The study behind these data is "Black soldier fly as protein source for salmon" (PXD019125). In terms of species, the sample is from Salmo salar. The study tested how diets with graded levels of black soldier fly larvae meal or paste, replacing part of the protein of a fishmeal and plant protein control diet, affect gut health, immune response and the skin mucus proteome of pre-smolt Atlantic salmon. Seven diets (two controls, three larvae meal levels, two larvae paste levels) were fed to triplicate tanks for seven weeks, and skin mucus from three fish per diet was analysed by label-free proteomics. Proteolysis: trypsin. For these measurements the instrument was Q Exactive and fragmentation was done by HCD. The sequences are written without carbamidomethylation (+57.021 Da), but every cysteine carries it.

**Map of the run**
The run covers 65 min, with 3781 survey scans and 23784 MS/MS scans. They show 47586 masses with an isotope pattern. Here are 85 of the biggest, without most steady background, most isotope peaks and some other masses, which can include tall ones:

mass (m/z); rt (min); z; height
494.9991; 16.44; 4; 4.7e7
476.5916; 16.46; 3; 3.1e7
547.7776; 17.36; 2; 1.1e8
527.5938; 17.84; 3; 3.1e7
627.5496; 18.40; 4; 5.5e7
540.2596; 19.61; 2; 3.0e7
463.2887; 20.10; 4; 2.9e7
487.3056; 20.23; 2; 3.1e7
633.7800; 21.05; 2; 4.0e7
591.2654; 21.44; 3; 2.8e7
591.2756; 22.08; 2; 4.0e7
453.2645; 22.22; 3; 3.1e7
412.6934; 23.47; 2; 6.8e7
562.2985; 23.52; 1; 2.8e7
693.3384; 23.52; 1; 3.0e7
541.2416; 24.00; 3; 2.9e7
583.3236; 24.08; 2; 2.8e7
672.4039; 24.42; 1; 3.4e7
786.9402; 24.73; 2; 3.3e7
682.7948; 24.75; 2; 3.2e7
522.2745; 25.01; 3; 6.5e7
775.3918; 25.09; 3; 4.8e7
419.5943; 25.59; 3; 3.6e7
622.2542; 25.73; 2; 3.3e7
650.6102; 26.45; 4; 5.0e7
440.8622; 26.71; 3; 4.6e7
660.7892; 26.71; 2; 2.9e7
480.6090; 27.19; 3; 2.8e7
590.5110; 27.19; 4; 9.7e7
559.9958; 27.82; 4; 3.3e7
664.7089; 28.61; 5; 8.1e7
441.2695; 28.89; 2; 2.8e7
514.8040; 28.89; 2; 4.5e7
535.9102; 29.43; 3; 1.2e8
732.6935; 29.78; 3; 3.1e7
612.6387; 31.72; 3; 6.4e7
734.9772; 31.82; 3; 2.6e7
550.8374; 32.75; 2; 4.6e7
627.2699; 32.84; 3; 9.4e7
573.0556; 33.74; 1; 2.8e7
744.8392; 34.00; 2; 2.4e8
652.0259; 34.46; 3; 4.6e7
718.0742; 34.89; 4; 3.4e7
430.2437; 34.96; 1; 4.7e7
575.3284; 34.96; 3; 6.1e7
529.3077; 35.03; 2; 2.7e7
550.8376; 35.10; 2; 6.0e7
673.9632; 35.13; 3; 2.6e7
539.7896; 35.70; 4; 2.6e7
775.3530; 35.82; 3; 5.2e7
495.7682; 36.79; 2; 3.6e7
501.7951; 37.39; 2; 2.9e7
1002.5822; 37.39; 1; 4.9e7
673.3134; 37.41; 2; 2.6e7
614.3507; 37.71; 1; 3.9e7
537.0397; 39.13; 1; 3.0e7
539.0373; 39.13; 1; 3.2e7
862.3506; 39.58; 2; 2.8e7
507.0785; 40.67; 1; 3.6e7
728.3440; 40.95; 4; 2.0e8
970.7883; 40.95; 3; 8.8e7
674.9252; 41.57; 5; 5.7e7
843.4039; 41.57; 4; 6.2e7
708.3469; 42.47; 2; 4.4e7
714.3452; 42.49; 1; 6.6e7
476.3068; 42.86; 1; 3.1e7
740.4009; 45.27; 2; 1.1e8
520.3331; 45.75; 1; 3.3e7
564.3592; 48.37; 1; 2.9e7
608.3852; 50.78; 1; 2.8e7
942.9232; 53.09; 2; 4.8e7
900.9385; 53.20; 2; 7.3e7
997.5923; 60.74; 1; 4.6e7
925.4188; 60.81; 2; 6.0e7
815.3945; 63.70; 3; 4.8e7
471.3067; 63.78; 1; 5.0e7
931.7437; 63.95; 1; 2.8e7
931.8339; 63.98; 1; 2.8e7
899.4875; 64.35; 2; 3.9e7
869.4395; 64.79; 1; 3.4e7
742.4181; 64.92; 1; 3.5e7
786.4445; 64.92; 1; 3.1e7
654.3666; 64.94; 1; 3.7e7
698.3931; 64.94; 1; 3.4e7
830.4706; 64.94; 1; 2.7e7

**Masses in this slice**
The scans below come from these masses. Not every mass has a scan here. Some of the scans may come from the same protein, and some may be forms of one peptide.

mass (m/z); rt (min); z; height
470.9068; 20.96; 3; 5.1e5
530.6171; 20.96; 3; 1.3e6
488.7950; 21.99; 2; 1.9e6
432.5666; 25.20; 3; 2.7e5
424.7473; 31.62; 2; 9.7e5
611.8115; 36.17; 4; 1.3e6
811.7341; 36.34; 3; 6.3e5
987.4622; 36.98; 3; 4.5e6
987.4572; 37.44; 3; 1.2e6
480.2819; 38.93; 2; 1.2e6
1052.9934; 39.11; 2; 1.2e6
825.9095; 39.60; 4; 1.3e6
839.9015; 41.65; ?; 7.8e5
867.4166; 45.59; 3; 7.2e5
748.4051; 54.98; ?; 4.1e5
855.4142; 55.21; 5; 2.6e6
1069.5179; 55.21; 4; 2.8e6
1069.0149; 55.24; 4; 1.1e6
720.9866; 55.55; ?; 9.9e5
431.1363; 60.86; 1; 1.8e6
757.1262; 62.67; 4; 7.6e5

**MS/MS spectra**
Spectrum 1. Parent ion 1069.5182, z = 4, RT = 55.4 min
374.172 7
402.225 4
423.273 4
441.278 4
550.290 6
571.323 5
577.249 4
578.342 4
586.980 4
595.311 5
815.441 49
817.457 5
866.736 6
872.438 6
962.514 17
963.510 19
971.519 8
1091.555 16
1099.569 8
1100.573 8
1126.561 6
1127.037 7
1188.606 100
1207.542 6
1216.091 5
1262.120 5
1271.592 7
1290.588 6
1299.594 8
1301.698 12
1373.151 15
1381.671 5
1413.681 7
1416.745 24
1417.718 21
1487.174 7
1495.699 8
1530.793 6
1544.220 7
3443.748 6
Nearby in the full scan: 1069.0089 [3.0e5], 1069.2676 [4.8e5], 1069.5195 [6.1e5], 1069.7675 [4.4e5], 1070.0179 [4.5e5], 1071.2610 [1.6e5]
Ions assigned:
mz,ion
571.323,y5
815.441,y7
962.514,y8
1091.555,y9
1188.606,y10
1301.698,y11
441.278,b5
578.342,b6
872.438,b8
971.519,b9
1099.569,b10
550.290,b10^2
1127.037,b20^2
1299.594,b23^2
866.736,b23^3
1487.174,b26^2
423.273,b5-18
1290.588,b23-18^2
374.172,PEF internal
963.510,y8 13C
1100.573,b10 13C
Shortlist:
  AGLKAHYMVQPLAFHTPDCN[+0.9840]CQGFIDLPEFPFGLEPR selected as M+1 - 50%
  AGLKAHYMVQPLAFHTPDCNCQGFIDLPEFPFGLEPR selected as M+2 - 35%
  other - 15%
From: Betaine--homocysteine S-methyltransferase 1 (bhmt, B5DGE7)

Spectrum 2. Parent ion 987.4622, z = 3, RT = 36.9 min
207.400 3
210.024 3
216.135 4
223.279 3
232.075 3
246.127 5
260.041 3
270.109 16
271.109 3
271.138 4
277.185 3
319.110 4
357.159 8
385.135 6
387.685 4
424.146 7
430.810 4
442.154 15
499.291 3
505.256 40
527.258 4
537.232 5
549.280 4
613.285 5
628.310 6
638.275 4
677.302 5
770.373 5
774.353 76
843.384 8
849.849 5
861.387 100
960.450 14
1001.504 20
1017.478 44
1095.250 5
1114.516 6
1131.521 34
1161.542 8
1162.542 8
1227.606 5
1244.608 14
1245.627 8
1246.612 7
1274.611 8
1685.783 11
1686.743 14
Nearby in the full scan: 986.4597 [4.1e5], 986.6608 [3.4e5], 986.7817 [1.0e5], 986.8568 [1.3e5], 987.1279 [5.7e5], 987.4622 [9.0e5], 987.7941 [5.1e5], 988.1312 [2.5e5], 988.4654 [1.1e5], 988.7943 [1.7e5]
Ions assigned:
mz,ion
505.256,y4
677.302,y6
774.353,y7
387.685,y7^2
861.387,y8
960.450,y9
1017.478,y10
1131.521,y11
1244.608,y12
1685.783,y17
843.384,y17^2
1001.504,b10
1161.542,b11
1274.611,b12
1114.516,y11-17
232.075,CA internal
270.109,GPD internal
271.138,NGV internal
319.110,CAS internal
357.159,PVC internal
385.135,PDGD internal
628.310,PVCASL internal
1162.542,b11 13C
Shortlist:
  TSGKPVCASLCIGPDGDLNGVSPGDCAVR selected as M+1 - 90%
From: Betaine--homocysteine S-methyltransferase 1 (bhmt, B5DGE7)

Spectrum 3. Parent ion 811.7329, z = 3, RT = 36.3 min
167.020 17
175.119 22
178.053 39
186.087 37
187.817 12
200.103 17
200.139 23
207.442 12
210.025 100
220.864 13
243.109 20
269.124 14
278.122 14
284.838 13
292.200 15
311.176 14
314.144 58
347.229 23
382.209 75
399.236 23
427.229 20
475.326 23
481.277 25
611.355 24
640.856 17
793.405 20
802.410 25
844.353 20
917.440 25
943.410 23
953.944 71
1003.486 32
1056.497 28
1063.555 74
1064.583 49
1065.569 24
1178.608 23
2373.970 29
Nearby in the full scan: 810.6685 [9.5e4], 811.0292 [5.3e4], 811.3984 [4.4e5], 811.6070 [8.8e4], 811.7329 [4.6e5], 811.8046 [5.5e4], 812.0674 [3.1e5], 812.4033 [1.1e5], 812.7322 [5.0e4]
Ions assigned:
mz,ion
347.229,y3
475.326,y4
1063.555,y9
1178.608,y10
953.944,y16^2
1003.486,y17^2
200.103,b3
314.144,b4
427.229,b5
793.405,b9-17
399.236,a5
243.109,GAN internal
Shortlist:
  AGANIVGINCHFDPMTCVKTVK selected as M+1 - 90%
From: Betaine--homocysteine S-methyltransferase 1 (bhmt, B5DGE7)

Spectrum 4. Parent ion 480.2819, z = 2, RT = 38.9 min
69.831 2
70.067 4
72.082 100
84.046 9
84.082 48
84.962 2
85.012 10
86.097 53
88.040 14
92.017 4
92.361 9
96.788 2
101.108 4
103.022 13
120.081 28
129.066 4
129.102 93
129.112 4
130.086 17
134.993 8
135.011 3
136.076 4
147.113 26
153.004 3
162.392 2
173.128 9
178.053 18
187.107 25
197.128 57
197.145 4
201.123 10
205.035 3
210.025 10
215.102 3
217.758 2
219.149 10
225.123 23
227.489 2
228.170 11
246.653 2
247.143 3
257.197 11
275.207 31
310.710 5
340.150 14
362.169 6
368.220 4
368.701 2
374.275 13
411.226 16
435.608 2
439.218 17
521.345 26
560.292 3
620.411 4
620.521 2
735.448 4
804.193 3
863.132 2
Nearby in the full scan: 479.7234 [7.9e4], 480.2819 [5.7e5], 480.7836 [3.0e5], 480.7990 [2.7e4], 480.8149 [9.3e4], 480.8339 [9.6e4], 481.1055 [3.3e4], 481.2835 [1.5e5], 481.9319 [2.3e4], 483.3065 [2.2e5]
Ions assigned:
mz,ion
147.113,y1
275.207,y2
374.275,y3
521.345,y4
620.411,y5
310.710,y5^2
368.220,y6^2
225.123,b2
340.150,b3
439.218,b4
129.102,y1-18
130.086,y1-17
257.197,y2-18
84.046,a1
197.128,a2
411.226,a4
187.107,DV-28 internal
215.102,DV internal
219.149,VF-28 internal
228.170,VK internal
247.143,VF internal
362.169,DVF internal
72.082,immonium V
84.082,immonium K-17
86.097,immonium L/I
88.040,immonium D
101.108,immonium K
120.081,immonium F
Shortlist:
  [-17.0265]-QLDVFVKK - 99%
From: Betaine--homocysteine S-methyltransferase 1 (bhmt, B5DGE7)

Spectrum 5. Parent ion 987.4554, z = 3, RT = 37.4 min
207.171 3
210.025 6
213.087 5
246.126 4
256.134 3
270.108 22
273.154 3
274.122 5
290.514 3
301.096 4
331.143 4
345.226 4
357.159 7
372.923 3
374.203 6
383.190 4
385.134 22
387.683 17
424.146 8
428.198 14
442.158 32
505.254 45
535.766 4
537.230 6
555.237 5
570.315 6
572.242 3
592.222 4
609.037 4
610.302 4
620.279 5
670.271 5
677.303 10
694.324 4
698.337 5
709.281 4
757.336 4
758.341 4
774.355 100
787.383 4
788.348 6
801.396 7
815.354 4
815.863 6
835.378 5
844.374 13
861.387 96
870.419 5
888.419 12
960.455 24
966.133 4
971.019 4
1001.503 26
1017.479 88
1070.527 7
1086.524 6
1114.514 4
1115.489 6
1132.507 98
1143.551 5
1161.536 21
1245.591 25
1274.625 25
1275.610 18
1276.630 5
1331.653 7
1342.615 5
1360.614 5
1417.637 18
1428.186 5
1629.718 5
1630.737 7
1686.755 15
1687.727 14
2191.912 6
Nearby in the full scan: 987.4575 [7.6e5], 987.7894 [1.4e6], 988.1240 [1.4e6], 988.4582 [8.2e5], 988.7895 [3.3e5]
Ions assigned:
mz,ion
345.226,y3
505.254,y4
620.279,y5
677.303,y6
774.355,y7
387.683,y7^2
861.387,y8
960.455,y9
1017.479,y10
1132.507,y11
1245.591,y12
1360.614,y13
1417.637,y14
1629.718,y16
815.354,y16^2
1686.755,y17
374.203,b4
570.315,b6
801.396,b8
888.419,b9
1001.503,b10
1161.536,b11
1274.625,b12
1331.653,b13
757.336,y7-17
844.374,y8-17
1115.489,y11-17
1342.615,y13-18
870.419,b9-18
213.087,PD internal
246.126,LC-28 internal
270.108,GPD internal
273.154,SGK internal
274.122,LC internal
331.143,VCA internal
357.159,PVC internal
383.190,IGPD internal
385.134,PDGD internal
428.198,PVCA internal
815.863,y16^2 13C
Shortlist:
  TSGKPVCASLCIGPDGDLN[+0.9840]GVSPGDCAVR - 99%
From: Betaine--homocysteine S-methyltransferase 1 (bhmt, B5DGE7)

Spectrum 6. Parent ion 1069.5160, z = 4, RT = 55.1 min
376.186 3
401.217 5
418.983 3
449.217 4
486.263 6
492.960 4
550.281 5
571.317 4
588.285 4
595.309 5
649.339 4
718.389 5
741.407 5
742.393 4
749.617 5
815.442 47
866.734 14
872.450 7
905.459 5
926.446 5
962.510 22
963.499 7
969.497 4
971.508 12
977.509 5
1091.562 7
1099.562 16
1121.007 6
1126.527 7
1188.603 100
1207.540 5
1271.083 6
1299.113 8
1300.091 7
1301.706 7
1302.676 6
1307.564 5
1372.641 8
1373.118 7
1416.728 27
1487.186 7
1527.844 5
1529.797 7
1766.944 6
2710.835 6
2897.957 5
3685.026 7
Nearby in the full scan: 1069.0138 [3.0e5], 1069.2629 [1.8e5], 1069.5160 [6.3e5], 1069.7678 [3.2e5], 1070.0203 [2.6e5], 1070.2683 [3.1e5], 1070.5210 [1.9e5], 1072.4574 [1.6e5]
Ions assigned:
mz,ion
401.217,y3
571.317,y5
718.389,y6
815.442,y7
962.510,y8
1091.562,y9
1188.603,y10
1301.706,y11
1416.728,y12
1529.797,y13
741.407,b7
872.450,b8
971.508,b9
486.263,b9^2
1099.562,b10
550.281,b10^2
1527.844,b14
1271.083,b22^2
866.734,b23^3
1373.118,b24^2
1487.186,b26^2
376.186,FID internal
449.217,FPFG internal
Shortlist:
  AGLKAHYMVQPLAFHTPDCN[+0.9840]CQGFIDLPEFPFGLEPR selected as M+1 - 45%
  AGLKAHYMVQPLAFHTPDCNCQGFIDLPEFPFGLEPR selected as M+2 - 25%
  AGLKAHYMVQPLAFHTPDCNCQ[+0.9840]GFIDLPEFPFGLEPR selected as M+1 - 15%
From: Betaine--homocysteine S-methyltransferase 1 (bhmt, B5DGE7)

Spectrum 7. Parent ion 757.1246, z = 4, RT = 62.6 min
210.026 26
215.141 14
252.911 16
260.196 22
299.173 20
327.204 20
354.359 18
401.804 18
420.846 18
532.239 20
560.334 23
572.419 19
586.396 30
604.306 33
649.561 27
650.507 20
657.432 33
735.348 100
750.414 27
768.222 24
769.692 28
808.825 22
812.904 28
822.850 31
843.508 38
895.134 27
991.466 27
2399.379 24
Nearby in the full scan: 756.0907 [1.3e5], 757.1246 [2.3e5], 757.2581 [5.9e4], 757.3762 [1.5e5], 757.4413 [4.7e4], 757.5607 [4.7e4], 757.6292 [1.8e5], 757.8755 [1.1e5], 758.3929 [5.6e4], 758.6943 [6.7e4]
Ions assigned:
mz,ion
260.196,y2
586.396,y5
657.432,y6
843.508,y7
604.306,b5
735.348,b6
991.466,b16^2
299.173,AVQ internal
327.204,VQV internal
Shortlist:
  KNVDFMIAEYFEHVEEAEWAVQVLK selected as M+1 - 90%
From: Betaine--homocysteine S-methyltransferase 1 (bhmt, B5DGE7)

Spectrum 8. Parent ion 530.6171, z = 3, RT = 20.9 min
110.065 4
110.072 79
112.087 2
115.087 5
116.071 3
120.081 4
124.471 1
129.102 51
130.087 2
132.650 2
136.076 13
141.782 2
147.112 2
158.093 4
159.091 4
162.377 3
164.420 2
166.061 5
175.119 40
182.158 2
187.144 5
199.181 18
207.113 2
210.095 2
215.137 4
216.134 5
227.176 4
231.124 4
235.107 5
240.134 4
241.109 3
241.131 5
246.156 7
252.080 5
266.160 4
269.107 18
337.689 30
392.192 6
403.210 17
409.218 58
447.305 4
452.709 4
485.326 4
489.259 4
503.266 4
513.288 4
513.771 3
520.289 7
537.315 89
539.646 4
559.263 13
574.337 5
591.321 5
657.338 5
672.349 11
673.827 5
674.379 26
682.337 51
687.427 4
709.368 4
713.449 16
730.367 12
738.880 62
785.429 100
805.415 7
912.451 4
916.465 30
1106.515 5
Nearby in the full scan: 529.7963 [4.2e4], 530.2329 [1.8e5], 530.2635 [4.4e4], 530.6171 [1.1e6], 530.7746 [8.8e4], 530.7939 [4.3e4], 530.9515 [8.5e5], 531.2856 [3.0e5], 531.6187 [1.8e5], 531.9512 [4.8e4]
Ions assigned:
mz,ion
175.119,y1
246.156,y2
409.218,y3
537.315,y4
674.379,y5
337.689,y5^2
805.415,y6
403.210,y6^2
1106.515,y8
682.337,y10^2
738.880,y11^2
227.176,b2
785.429,b6
916.465,b7
591.321,b9^2
158.093,y1-17
392.192,y3-17
520.289,y4-17
657.338,y5-17
673.827,y10-17^2
730.367,y11-17^2
199.181,a2
187.144,LT-28 internal
207.113,YA-28 internal
215.137,LT internal
235.107,YA internal
266.160,HK internal
269.107,MH internal
559.263,TRWD internal
110.072,immonium H
112.087,immonium R-17
136.076,immonium Y
159.091,immonium W
Shortlist:
  ILTRWDMHKYAR - 99%
From: Betaine--homocysteine S-methyltransferase 1 (bhmt, B5DGE7)

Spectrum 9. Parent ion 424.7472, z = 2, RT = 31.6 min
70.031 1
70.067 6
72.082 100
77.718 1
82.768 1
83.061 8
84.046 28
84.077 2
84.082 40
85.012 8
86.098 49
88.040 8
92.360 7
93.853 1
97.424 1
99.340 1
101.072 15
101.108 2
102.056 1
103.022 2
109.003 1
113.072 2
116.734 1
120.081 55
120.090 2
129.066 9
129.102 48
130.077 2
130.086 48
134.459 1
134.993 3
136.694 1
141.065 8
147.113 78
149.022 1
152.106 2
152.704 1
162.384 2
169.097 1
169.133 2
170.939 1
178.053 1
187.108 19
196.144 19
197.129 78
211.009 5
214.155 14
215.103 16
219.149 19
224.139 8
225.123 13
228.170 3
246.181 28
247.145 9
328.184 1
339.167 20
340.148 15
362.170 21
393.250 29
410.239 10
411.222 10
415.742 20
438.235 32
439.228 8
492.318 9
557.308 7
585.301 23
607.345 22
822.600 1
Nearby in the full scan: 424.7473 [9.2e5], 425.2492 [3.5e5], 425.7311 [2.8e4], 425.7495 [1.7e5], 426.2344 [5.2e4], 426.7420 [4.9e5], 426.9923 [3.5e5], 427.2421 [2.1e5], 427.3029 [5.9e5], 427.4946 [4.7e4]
Ions assigned:
mz,ion
147.113,y1
246.181,y2
393.250,y3
492.318,y4
607.345,y5
129.102,y1-18
130.086,y1-17
228.170,y2-18
224.139,b2-18
225.123,b2-17
339.167,b3-18
340.148,b3-17
438.235,b4-18
585.301,b5-18
101.072,a1
214.155,a2
415.742,p-18^2
187.108,DV-28 internal
215.103,DV internal
219.149,VF-28 internal
247.145,VF internal
362.170,DVF internal
72.082,immonium V
84.046,immonium Q-17
84.082,immonium K-17
86.098,immonium L/I
88.040,immonium D
101.108,immonium K
120.081,immonium F
Shortlist:
  QLDVFVK - 99%
From: Betaine--homocysteine S-methyltransferase 1 (bhmt, B5DGE7)

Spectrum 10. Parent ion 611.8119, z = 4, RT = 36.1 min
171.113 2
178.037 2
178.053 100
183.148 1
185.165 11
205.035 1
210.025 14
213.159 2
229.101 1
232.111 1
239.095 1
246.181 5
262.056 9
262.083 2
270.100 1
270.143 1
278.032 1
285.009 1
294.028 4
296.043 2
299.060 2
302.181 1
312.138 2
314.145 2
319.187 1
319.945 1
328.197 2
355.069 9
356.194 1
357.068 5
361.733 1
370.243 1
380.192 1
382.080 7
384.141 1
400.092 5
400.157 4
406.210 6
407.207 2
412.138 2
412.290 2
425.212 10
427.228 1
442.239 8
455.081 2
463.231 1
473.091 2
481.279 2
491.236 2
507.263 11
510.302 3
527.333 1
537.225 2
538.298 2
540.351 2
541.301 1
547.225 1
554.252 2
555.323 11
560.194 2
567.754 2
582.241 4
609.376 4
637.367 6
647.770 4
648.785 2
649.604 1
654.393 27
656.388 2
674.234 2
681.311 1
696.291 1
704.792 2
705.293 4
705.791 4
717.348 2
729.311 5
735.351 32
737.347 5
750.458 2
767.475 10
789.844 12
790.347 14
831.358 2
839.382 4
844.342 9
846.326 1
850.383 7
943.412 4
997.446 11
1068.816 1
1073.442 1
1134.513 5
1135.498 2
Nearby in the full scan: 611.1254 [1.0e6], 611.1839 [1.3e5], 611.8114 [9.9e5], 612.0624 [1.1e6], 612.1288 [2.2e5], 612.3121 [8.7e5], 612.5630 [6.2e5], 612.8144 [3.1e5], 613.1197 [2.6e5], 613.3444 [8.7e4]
Ions assigned:
mz,ion
246.181,y2
406.210,y3
507.263,y4
735.351,y6
850.383,y7
997.446,y8
1134.513,y9
567.754,y9^2
647.770,y10^2
704.792,y11^2
789.844,y13^2
839.382,y14^2
213.159,b2
412.290,b4
540.351,b6
654.393,b7
767.475,b8
717.348,y6-18
637.367,b7-17
319.187,b7-17^2
185.165,a2
314.145,AGAN internal
328.197,KAGA internal
356.194,GANI internal
400.157,HFD internal
412.138,NCH internal
560.194,CHFD internal
705.293,y11^2 13C
705.791,y11^2 13C2
790.347,y13^2 13C
Shortlist:
  LVKAGANIVGINCHFDPMTCVK - 99%
From: Betaine--homocysteine S-methyltransferase 1 (bhmt, B5DGE7)

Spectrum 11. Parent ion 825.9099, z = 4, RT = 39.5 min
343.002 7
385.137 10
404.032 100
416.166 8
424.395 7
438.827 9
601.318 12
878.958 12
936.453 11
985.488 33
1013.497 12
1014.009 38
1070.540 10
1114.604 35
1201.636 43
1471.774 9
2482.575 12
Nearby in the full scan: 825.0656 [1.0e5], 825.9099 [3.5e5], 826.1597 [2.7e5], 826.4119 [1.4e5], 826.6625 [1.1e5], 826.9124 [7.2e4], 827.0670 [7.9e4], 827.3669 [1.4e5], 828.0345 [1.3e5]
Ions assigned:
mz,ion
1114.604,y10
1201.636,y11
601.318,y11^2
1471.774,y14
878.958,y17^2
936.453,y18^2
1013.497,y20^2
385.137,PDGD internal
Shortlist:
  TSGKPVCASLCIGPDGDLNGVSPGDCAVRLVK selected as M+1 - 45%
  TSGKPVCASLCIGPDGDLN[+0.9840]GVSPGDCAVRLVK - 10%
  other - 45%
From: Betaine--homocysteine S-methyltransferase 1 (bhmt, B5DGE7), if the peptide is right

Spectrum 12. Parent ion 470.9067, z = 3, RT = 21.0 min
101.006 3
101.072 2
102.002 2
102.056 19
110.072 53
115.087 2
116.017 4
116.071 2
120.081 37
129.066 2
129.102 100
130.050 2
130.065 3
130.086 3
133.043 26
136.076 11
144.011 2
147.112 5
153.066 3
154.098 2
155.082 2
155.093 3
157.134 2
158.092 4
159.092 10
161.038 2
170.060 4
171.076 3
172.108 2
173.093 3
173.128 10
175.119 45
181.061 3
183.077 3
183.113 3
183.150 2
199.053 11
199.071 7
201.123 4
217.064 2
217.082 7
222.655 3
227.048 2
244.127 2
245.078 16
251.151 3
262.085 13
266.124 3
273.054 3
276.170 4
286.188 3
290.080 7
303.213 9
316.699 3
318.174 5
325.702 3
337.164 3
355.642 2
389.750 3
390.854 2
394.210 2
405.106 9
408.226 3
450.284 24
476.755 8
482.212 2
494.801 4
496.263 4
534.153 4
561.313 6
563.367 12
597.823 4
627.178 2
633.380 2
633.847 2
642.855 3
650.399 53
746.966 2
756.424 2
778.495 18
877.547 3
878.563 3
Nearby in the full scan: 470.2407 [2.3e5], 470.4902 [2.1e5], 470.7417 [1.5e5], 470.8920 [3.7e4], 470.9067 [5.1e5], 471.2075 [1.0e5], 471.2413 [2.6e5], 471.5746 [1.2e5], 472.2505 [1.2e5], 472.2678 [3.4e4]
Ions assigned:
mz,ion
175.119,y1
303.213,y2
450.284,y3
563.367,y4
650.399,y5
325.702,y5^2
778.495,y6
389.750,y6^2
561.313,y9^2
290.080,b2
405.106,b3
534.153,b4
158.092,y1-17
286.188,y2-17
633.380,y5-17
316.699,y5-18^2
494.801,y8-18^2
133.043,a1
262.085,a2
173.128,SI-28 internal
183.113,SI-18 internal
201.123,SI internal
217.082,ED-28 internal
245.078,ED internal
276.170,FK internal
102.056,immonium E
120.081,immonium F
Shortlist:
  CEDEVKSIFKR - 99%
From: Betaine--homocysteine S-methyltransferase 1 (bhmt, B5DGE7)

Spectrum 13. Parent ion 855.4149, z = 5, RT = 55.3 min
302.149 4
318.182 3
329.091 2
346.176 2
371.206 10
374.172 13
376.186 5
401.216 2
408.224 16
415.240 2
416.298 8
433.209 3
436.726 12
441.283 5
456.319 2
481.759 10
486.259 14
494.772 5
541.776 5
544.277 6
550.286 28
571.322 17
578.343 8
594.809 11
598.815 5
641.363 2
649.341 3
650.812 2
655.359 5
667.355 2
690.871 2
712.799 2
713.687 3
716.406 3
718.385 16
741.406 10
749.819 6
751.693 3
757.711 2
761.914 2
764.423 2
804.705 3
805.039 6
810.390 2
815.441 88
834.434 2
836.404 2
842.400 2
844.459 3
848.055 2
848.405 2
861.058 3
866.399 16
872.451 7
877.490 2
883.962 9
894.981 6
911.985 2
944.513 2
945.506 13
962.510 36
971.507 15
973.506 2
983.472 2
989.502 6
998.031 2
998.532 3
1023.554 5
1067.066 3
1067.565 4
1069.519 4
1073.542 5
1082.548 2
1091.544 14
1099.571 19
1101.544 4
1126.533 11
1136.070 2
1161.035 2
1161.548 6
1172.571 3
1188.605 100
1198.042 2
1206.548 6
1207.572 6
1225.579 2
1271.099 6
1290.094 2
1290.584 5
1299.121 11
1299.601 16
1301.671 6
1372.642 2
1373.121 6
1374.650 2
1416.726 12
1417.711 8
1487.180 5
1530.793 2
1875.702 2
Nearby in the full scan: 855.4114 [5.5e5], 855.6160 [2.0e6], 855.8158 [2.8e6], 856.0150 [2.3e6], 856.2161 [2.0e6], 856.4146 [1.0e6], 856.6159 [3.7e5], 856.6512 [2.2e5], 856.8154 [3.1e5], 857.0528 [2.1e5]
Ions assigned:
mz,ion
401.216,y3
571.322,y5
718.385,y6
815.441,y7
408.224,y7^2
962.510,y8
481.759,y8^2
1091.544,y9
1188.605,y10
594.809,y10^2
1301.671,y11
1416.726,y12
441.283,b5
578.343,b6
741.406,b7
371.206,b7^2
872.451,b8
436.726,b8^2
971.507,b9
486.259,b9^2
1099.571,b10
550.286,b10^2
598.815,b11^2
655.359,b12^2
690.871,b13^2
764.423,b14^2
989.502,b18^2
1069.519,b19^2
1126.533,b20^2
1206.548,b21^2
804.705,b21^3
1299.121,b23^2
866.399,b23^3
1372.642,b24^2
944.513,y8-18
1073.542,y9-18
1082.548,b10-17
541.776,b10-17^2
1198.042,b21-17^2
1290.094,b23-18^2
1290.584,b23-17^2
302.149,PFG internal
318.182,GFI internal
374.172,PEF internal
376.186,FID internal
433.209,GFID internal
544.277,PFGLE internal
667.355,PLAFHT internal
805.039,b21^3 13C
Shortlist:
  AGLKAHYMVQPLAFHTPDCNCQGFIDLPEFPFGLEPR - 99%
From: Betaine--homocysteine S-methyltransferase 1 (bhmt, B5DGE7)

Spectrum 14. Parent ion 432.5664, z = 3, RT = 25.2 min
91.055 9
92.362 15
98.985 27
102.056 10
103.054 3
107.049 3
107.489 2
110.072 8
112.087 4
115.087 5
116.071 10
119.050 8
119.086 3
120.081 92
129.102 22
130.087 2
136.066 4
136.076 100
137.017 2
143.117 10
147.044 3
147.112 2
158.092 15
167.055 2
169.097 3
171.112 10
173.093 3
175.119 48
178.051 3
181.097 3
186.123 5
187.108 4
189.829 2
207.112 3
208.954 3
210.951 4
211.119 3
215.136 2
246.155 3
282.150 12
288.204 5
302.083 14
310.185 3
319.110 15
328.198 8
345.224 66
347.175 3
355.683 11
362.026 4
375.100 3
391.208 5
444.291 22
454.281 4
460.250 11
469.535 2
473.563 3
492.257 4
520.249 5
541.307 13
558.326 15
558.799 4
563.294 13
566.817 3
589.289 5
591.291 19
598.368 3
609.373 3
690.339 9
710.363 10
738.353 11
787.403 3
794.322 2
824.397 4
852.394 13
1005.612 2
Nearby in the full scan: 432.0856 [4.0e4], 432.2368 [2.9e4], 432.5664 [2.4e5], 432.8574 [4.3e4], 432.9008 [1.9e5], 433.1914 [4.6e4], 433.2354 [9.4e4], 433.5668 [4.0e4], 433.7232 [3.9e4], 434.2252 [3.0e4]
Ions assigned:
mz,ion
175.119,y1
288.204,y2
345.224,y3
444.291,y4
558.326,y5
566.817,y10^2
391.208,b3
520.249,b4
591.291,b5
738.353,b6
852.394,b7
158.092,y1-17
328.198,y3-17
541.307,y5-17
207.112,a2
492.257,a4
563.294,a5
710.363,a6
143.117,GI-28 internal
171.112,GI internal
102.056,immonium E
112.087,immonium R-17
120.081,immonium F
136.076,immonium Y
Shortlist:
  YAREAFNVGIR - 99%
From: Betaine--homocysteine S-methyltransferase 1 (bhmt, B5DGE7)

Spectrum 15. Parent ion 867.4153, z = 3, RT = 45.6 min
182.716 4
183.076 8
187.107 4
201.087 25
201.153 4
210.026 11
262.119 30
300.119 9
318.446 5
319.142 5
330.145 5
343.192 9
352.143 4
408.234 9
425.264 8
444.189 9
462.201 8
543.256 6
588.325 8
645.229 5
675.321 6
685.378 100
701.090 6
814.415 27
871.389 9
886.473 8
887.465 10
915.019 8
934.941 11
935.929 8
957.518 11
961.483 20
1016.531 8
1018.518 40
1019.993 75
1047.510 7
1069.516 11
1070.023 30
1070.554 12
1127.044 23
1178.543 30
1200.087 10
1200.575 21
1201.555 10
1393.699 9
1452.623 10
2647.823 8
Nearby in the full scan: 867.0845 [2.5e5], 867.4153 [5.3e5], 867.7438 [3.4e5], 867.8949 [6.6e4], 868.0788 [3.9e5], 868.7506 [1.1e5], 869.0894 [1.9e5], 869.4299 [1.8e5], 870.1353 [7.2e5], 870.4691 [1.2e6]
Ions assigned:
mz,ion
425.264,y3
588.325,y4
685.378,y5
343.192,y5^2
814.415,y6
961.483,y7
1018.518,y8
1178.543,y9
1452.623,y12
934.941,y15^2
1019.993,y17^2
1069.516,y18^2
1200.087,y20^2
201.087,b2
462.201,b4
887.465,b8
408.234,y3-17
183.076,b2-18
330.145,b3-18
444.189,b4-18
543.256,b5-18
1016.531,b9-18
262.119,FN internal
1070.023,y18^2 13C
Shortlist:
  EAFNVGIRFIGGCCGFEPYHIR selected as M+1 - 99%
From: Betaine--homocysteine S-methyltransferase 1 (bhmt, B5DGE7)

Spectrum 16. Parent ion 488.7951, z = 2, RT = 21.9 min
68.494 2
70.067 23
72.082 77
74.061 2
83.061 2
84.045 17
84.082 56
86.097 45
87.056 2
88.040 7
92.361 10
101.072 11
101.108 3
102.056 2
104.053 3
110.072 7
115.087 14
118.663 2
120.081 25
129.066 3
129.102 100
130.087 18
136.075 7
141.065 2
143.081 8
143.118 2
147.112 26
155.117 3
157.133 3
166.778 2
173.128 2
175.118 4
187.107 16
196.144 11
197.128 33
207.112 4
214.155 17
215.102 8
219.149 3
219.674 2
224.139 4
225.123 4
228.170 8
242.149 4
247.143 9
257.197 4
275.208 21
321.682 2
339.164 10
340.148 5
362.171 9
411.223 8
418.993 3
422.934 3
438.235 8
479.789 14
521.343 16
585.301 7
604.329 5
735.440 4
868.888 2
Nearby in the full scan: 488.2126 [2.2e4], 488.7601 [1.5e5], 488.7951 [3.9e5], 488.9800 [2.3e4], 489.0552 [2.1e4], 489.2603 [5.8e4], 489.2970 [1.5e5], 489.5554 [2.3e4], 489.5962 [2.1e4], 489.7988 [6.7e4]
Relative to scan 4, the neutral mass is about 17.03 Da heavier. The peaks in common include scan 4's y1, y2 and y4. Shifted by that mass: that scan's b2 to 242.149.
Ions assigned:
mz,ion
147.112,y1
275.208,y2
521.343,y4
735.440,y6
242.149,b2
129.102,y1-18
130.087,y1-17
257.197,y2-18
224.139,b2-18
225.123,b2-17
339.164,b3-18
340.148,b3-17
438.235,b4-18
585.301,b5-18
101.072,a1
214.155,a2
479.789,p-18^2
187.107,DV-28 internal
215.102,DV internal
219.149,VF-28 internal
228.170,VK internal
247.143,VF internal
362.171,DVF internal
72.082,immonium V
84.045,immonium Q-17
84.082,immonium K-17
86.097,immonium L/I
88.040,immonium D
101.108,immonium K
120.081,immonium F
Shortlist:
  QLDVFVKK - 95%
From: Betaine--homocysteine S-methyltransferase 1 (bhmt, B5DGE7)

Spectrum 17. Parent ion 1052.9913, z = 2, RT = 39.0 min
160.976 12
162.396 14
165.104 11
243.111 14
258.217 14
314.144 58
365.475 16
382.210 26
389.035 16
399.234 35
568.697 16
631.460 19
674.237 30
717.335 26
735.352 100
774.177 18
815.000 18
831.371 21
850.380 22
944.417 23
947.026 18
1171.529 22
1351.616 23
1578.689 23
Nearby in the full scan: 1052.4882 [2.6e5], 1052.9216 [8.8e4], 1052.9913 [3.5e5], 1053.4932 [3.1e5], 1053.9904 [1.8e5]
Ions assigned:
mz,ion
735.352,y6
850.380,y7
1578.689,y13
314.144,b4
717.335,y6-18
944.417,y16-17^2
1351.616,b13-18
243.111,GAN internal
Shortlist:
  AGANIVGINCHFDPMTCVK selected as M+1 - 60%
  other - 40%
From: Betaine--homocysteine S-methyltransferase 1 (bhmt, B5DGE7), if the peptide is right

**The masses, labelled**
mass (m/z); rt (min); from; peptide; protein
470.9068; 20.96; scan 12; CEDEVKSIFKR; bhmt
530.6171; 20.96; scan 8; ILTRWDMHKYAR; bhmt
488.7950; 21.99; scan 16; QLDVFVKK; bhmt
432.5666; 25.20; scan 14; YAREAFNVGIR; bhmt
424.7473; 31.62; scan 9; QLDVFVK; bhmt
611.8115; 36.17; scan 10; LVKAGANIVGINCHFDPMTCVK; bhmt
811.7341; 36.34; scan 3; AGANIVGINCHFDPMTCVKTVK selected as M+1; bhmt
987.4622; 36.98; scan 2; TSGKPVCASLCIGPDGDLNGVSPGDCAVR selected as M+1; bhmt
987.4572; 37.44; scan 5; TSGKPVCASLCIGPDGDLN[+0.9840]GVSPGDCAVR; bhmt
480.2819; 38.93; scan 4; [-17.0265]-QLDVFVKK; bhmt
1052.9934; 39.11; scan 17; AGANIVGINCHFDPMTCVK selected as M+1 (uncertain); bhmt, if the peptide is right
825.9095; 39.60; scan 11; TSGKPVCASLCIGPDGDLNGVSPGDCAVRLVK selected as M+1 (only a guess); bhmt, if the peptide is right
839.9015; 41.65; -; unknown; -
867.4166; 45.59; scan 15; EAFNVGIRFIGGCCGFEPYHIR selected as M+1; bhmt
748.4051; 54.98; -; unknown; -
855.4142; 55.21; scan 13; AGLKAHYMVQPLAFHTPDCNCQGFIDLPEFPFGLEPR; bhmt
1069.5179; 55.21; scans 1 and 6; AGLKAHYMVQPLAFHTPDCN[+0.9840]CQGFIDLPEFPFGLEPR selected as M+1 (uncertain); bhmt
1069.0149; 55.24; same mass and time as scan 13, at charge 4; AGLKAHYMVQPLAFHTPDCNCQGFIDLPEFPFGLEPR; bhmt
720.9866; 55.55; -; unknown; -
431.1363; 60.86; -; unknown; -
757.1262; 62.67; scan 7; KNVDFMIAEYFEHVEEAEWAVQVLK selected as M+1; bhmt

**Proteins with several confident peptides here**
- Scans 1, 2, 3, 4, 5, 6, 7, 8, 9, 10, 12, 13, 14, 15 and 16: 11 peptides of Betaine--homocysteine S-methyltransferase 1 (bhmt, B5DGE7). These scans cover residues 128-224 and 233-303 of its 400 residues. Scans 11 and 17 may belong here too.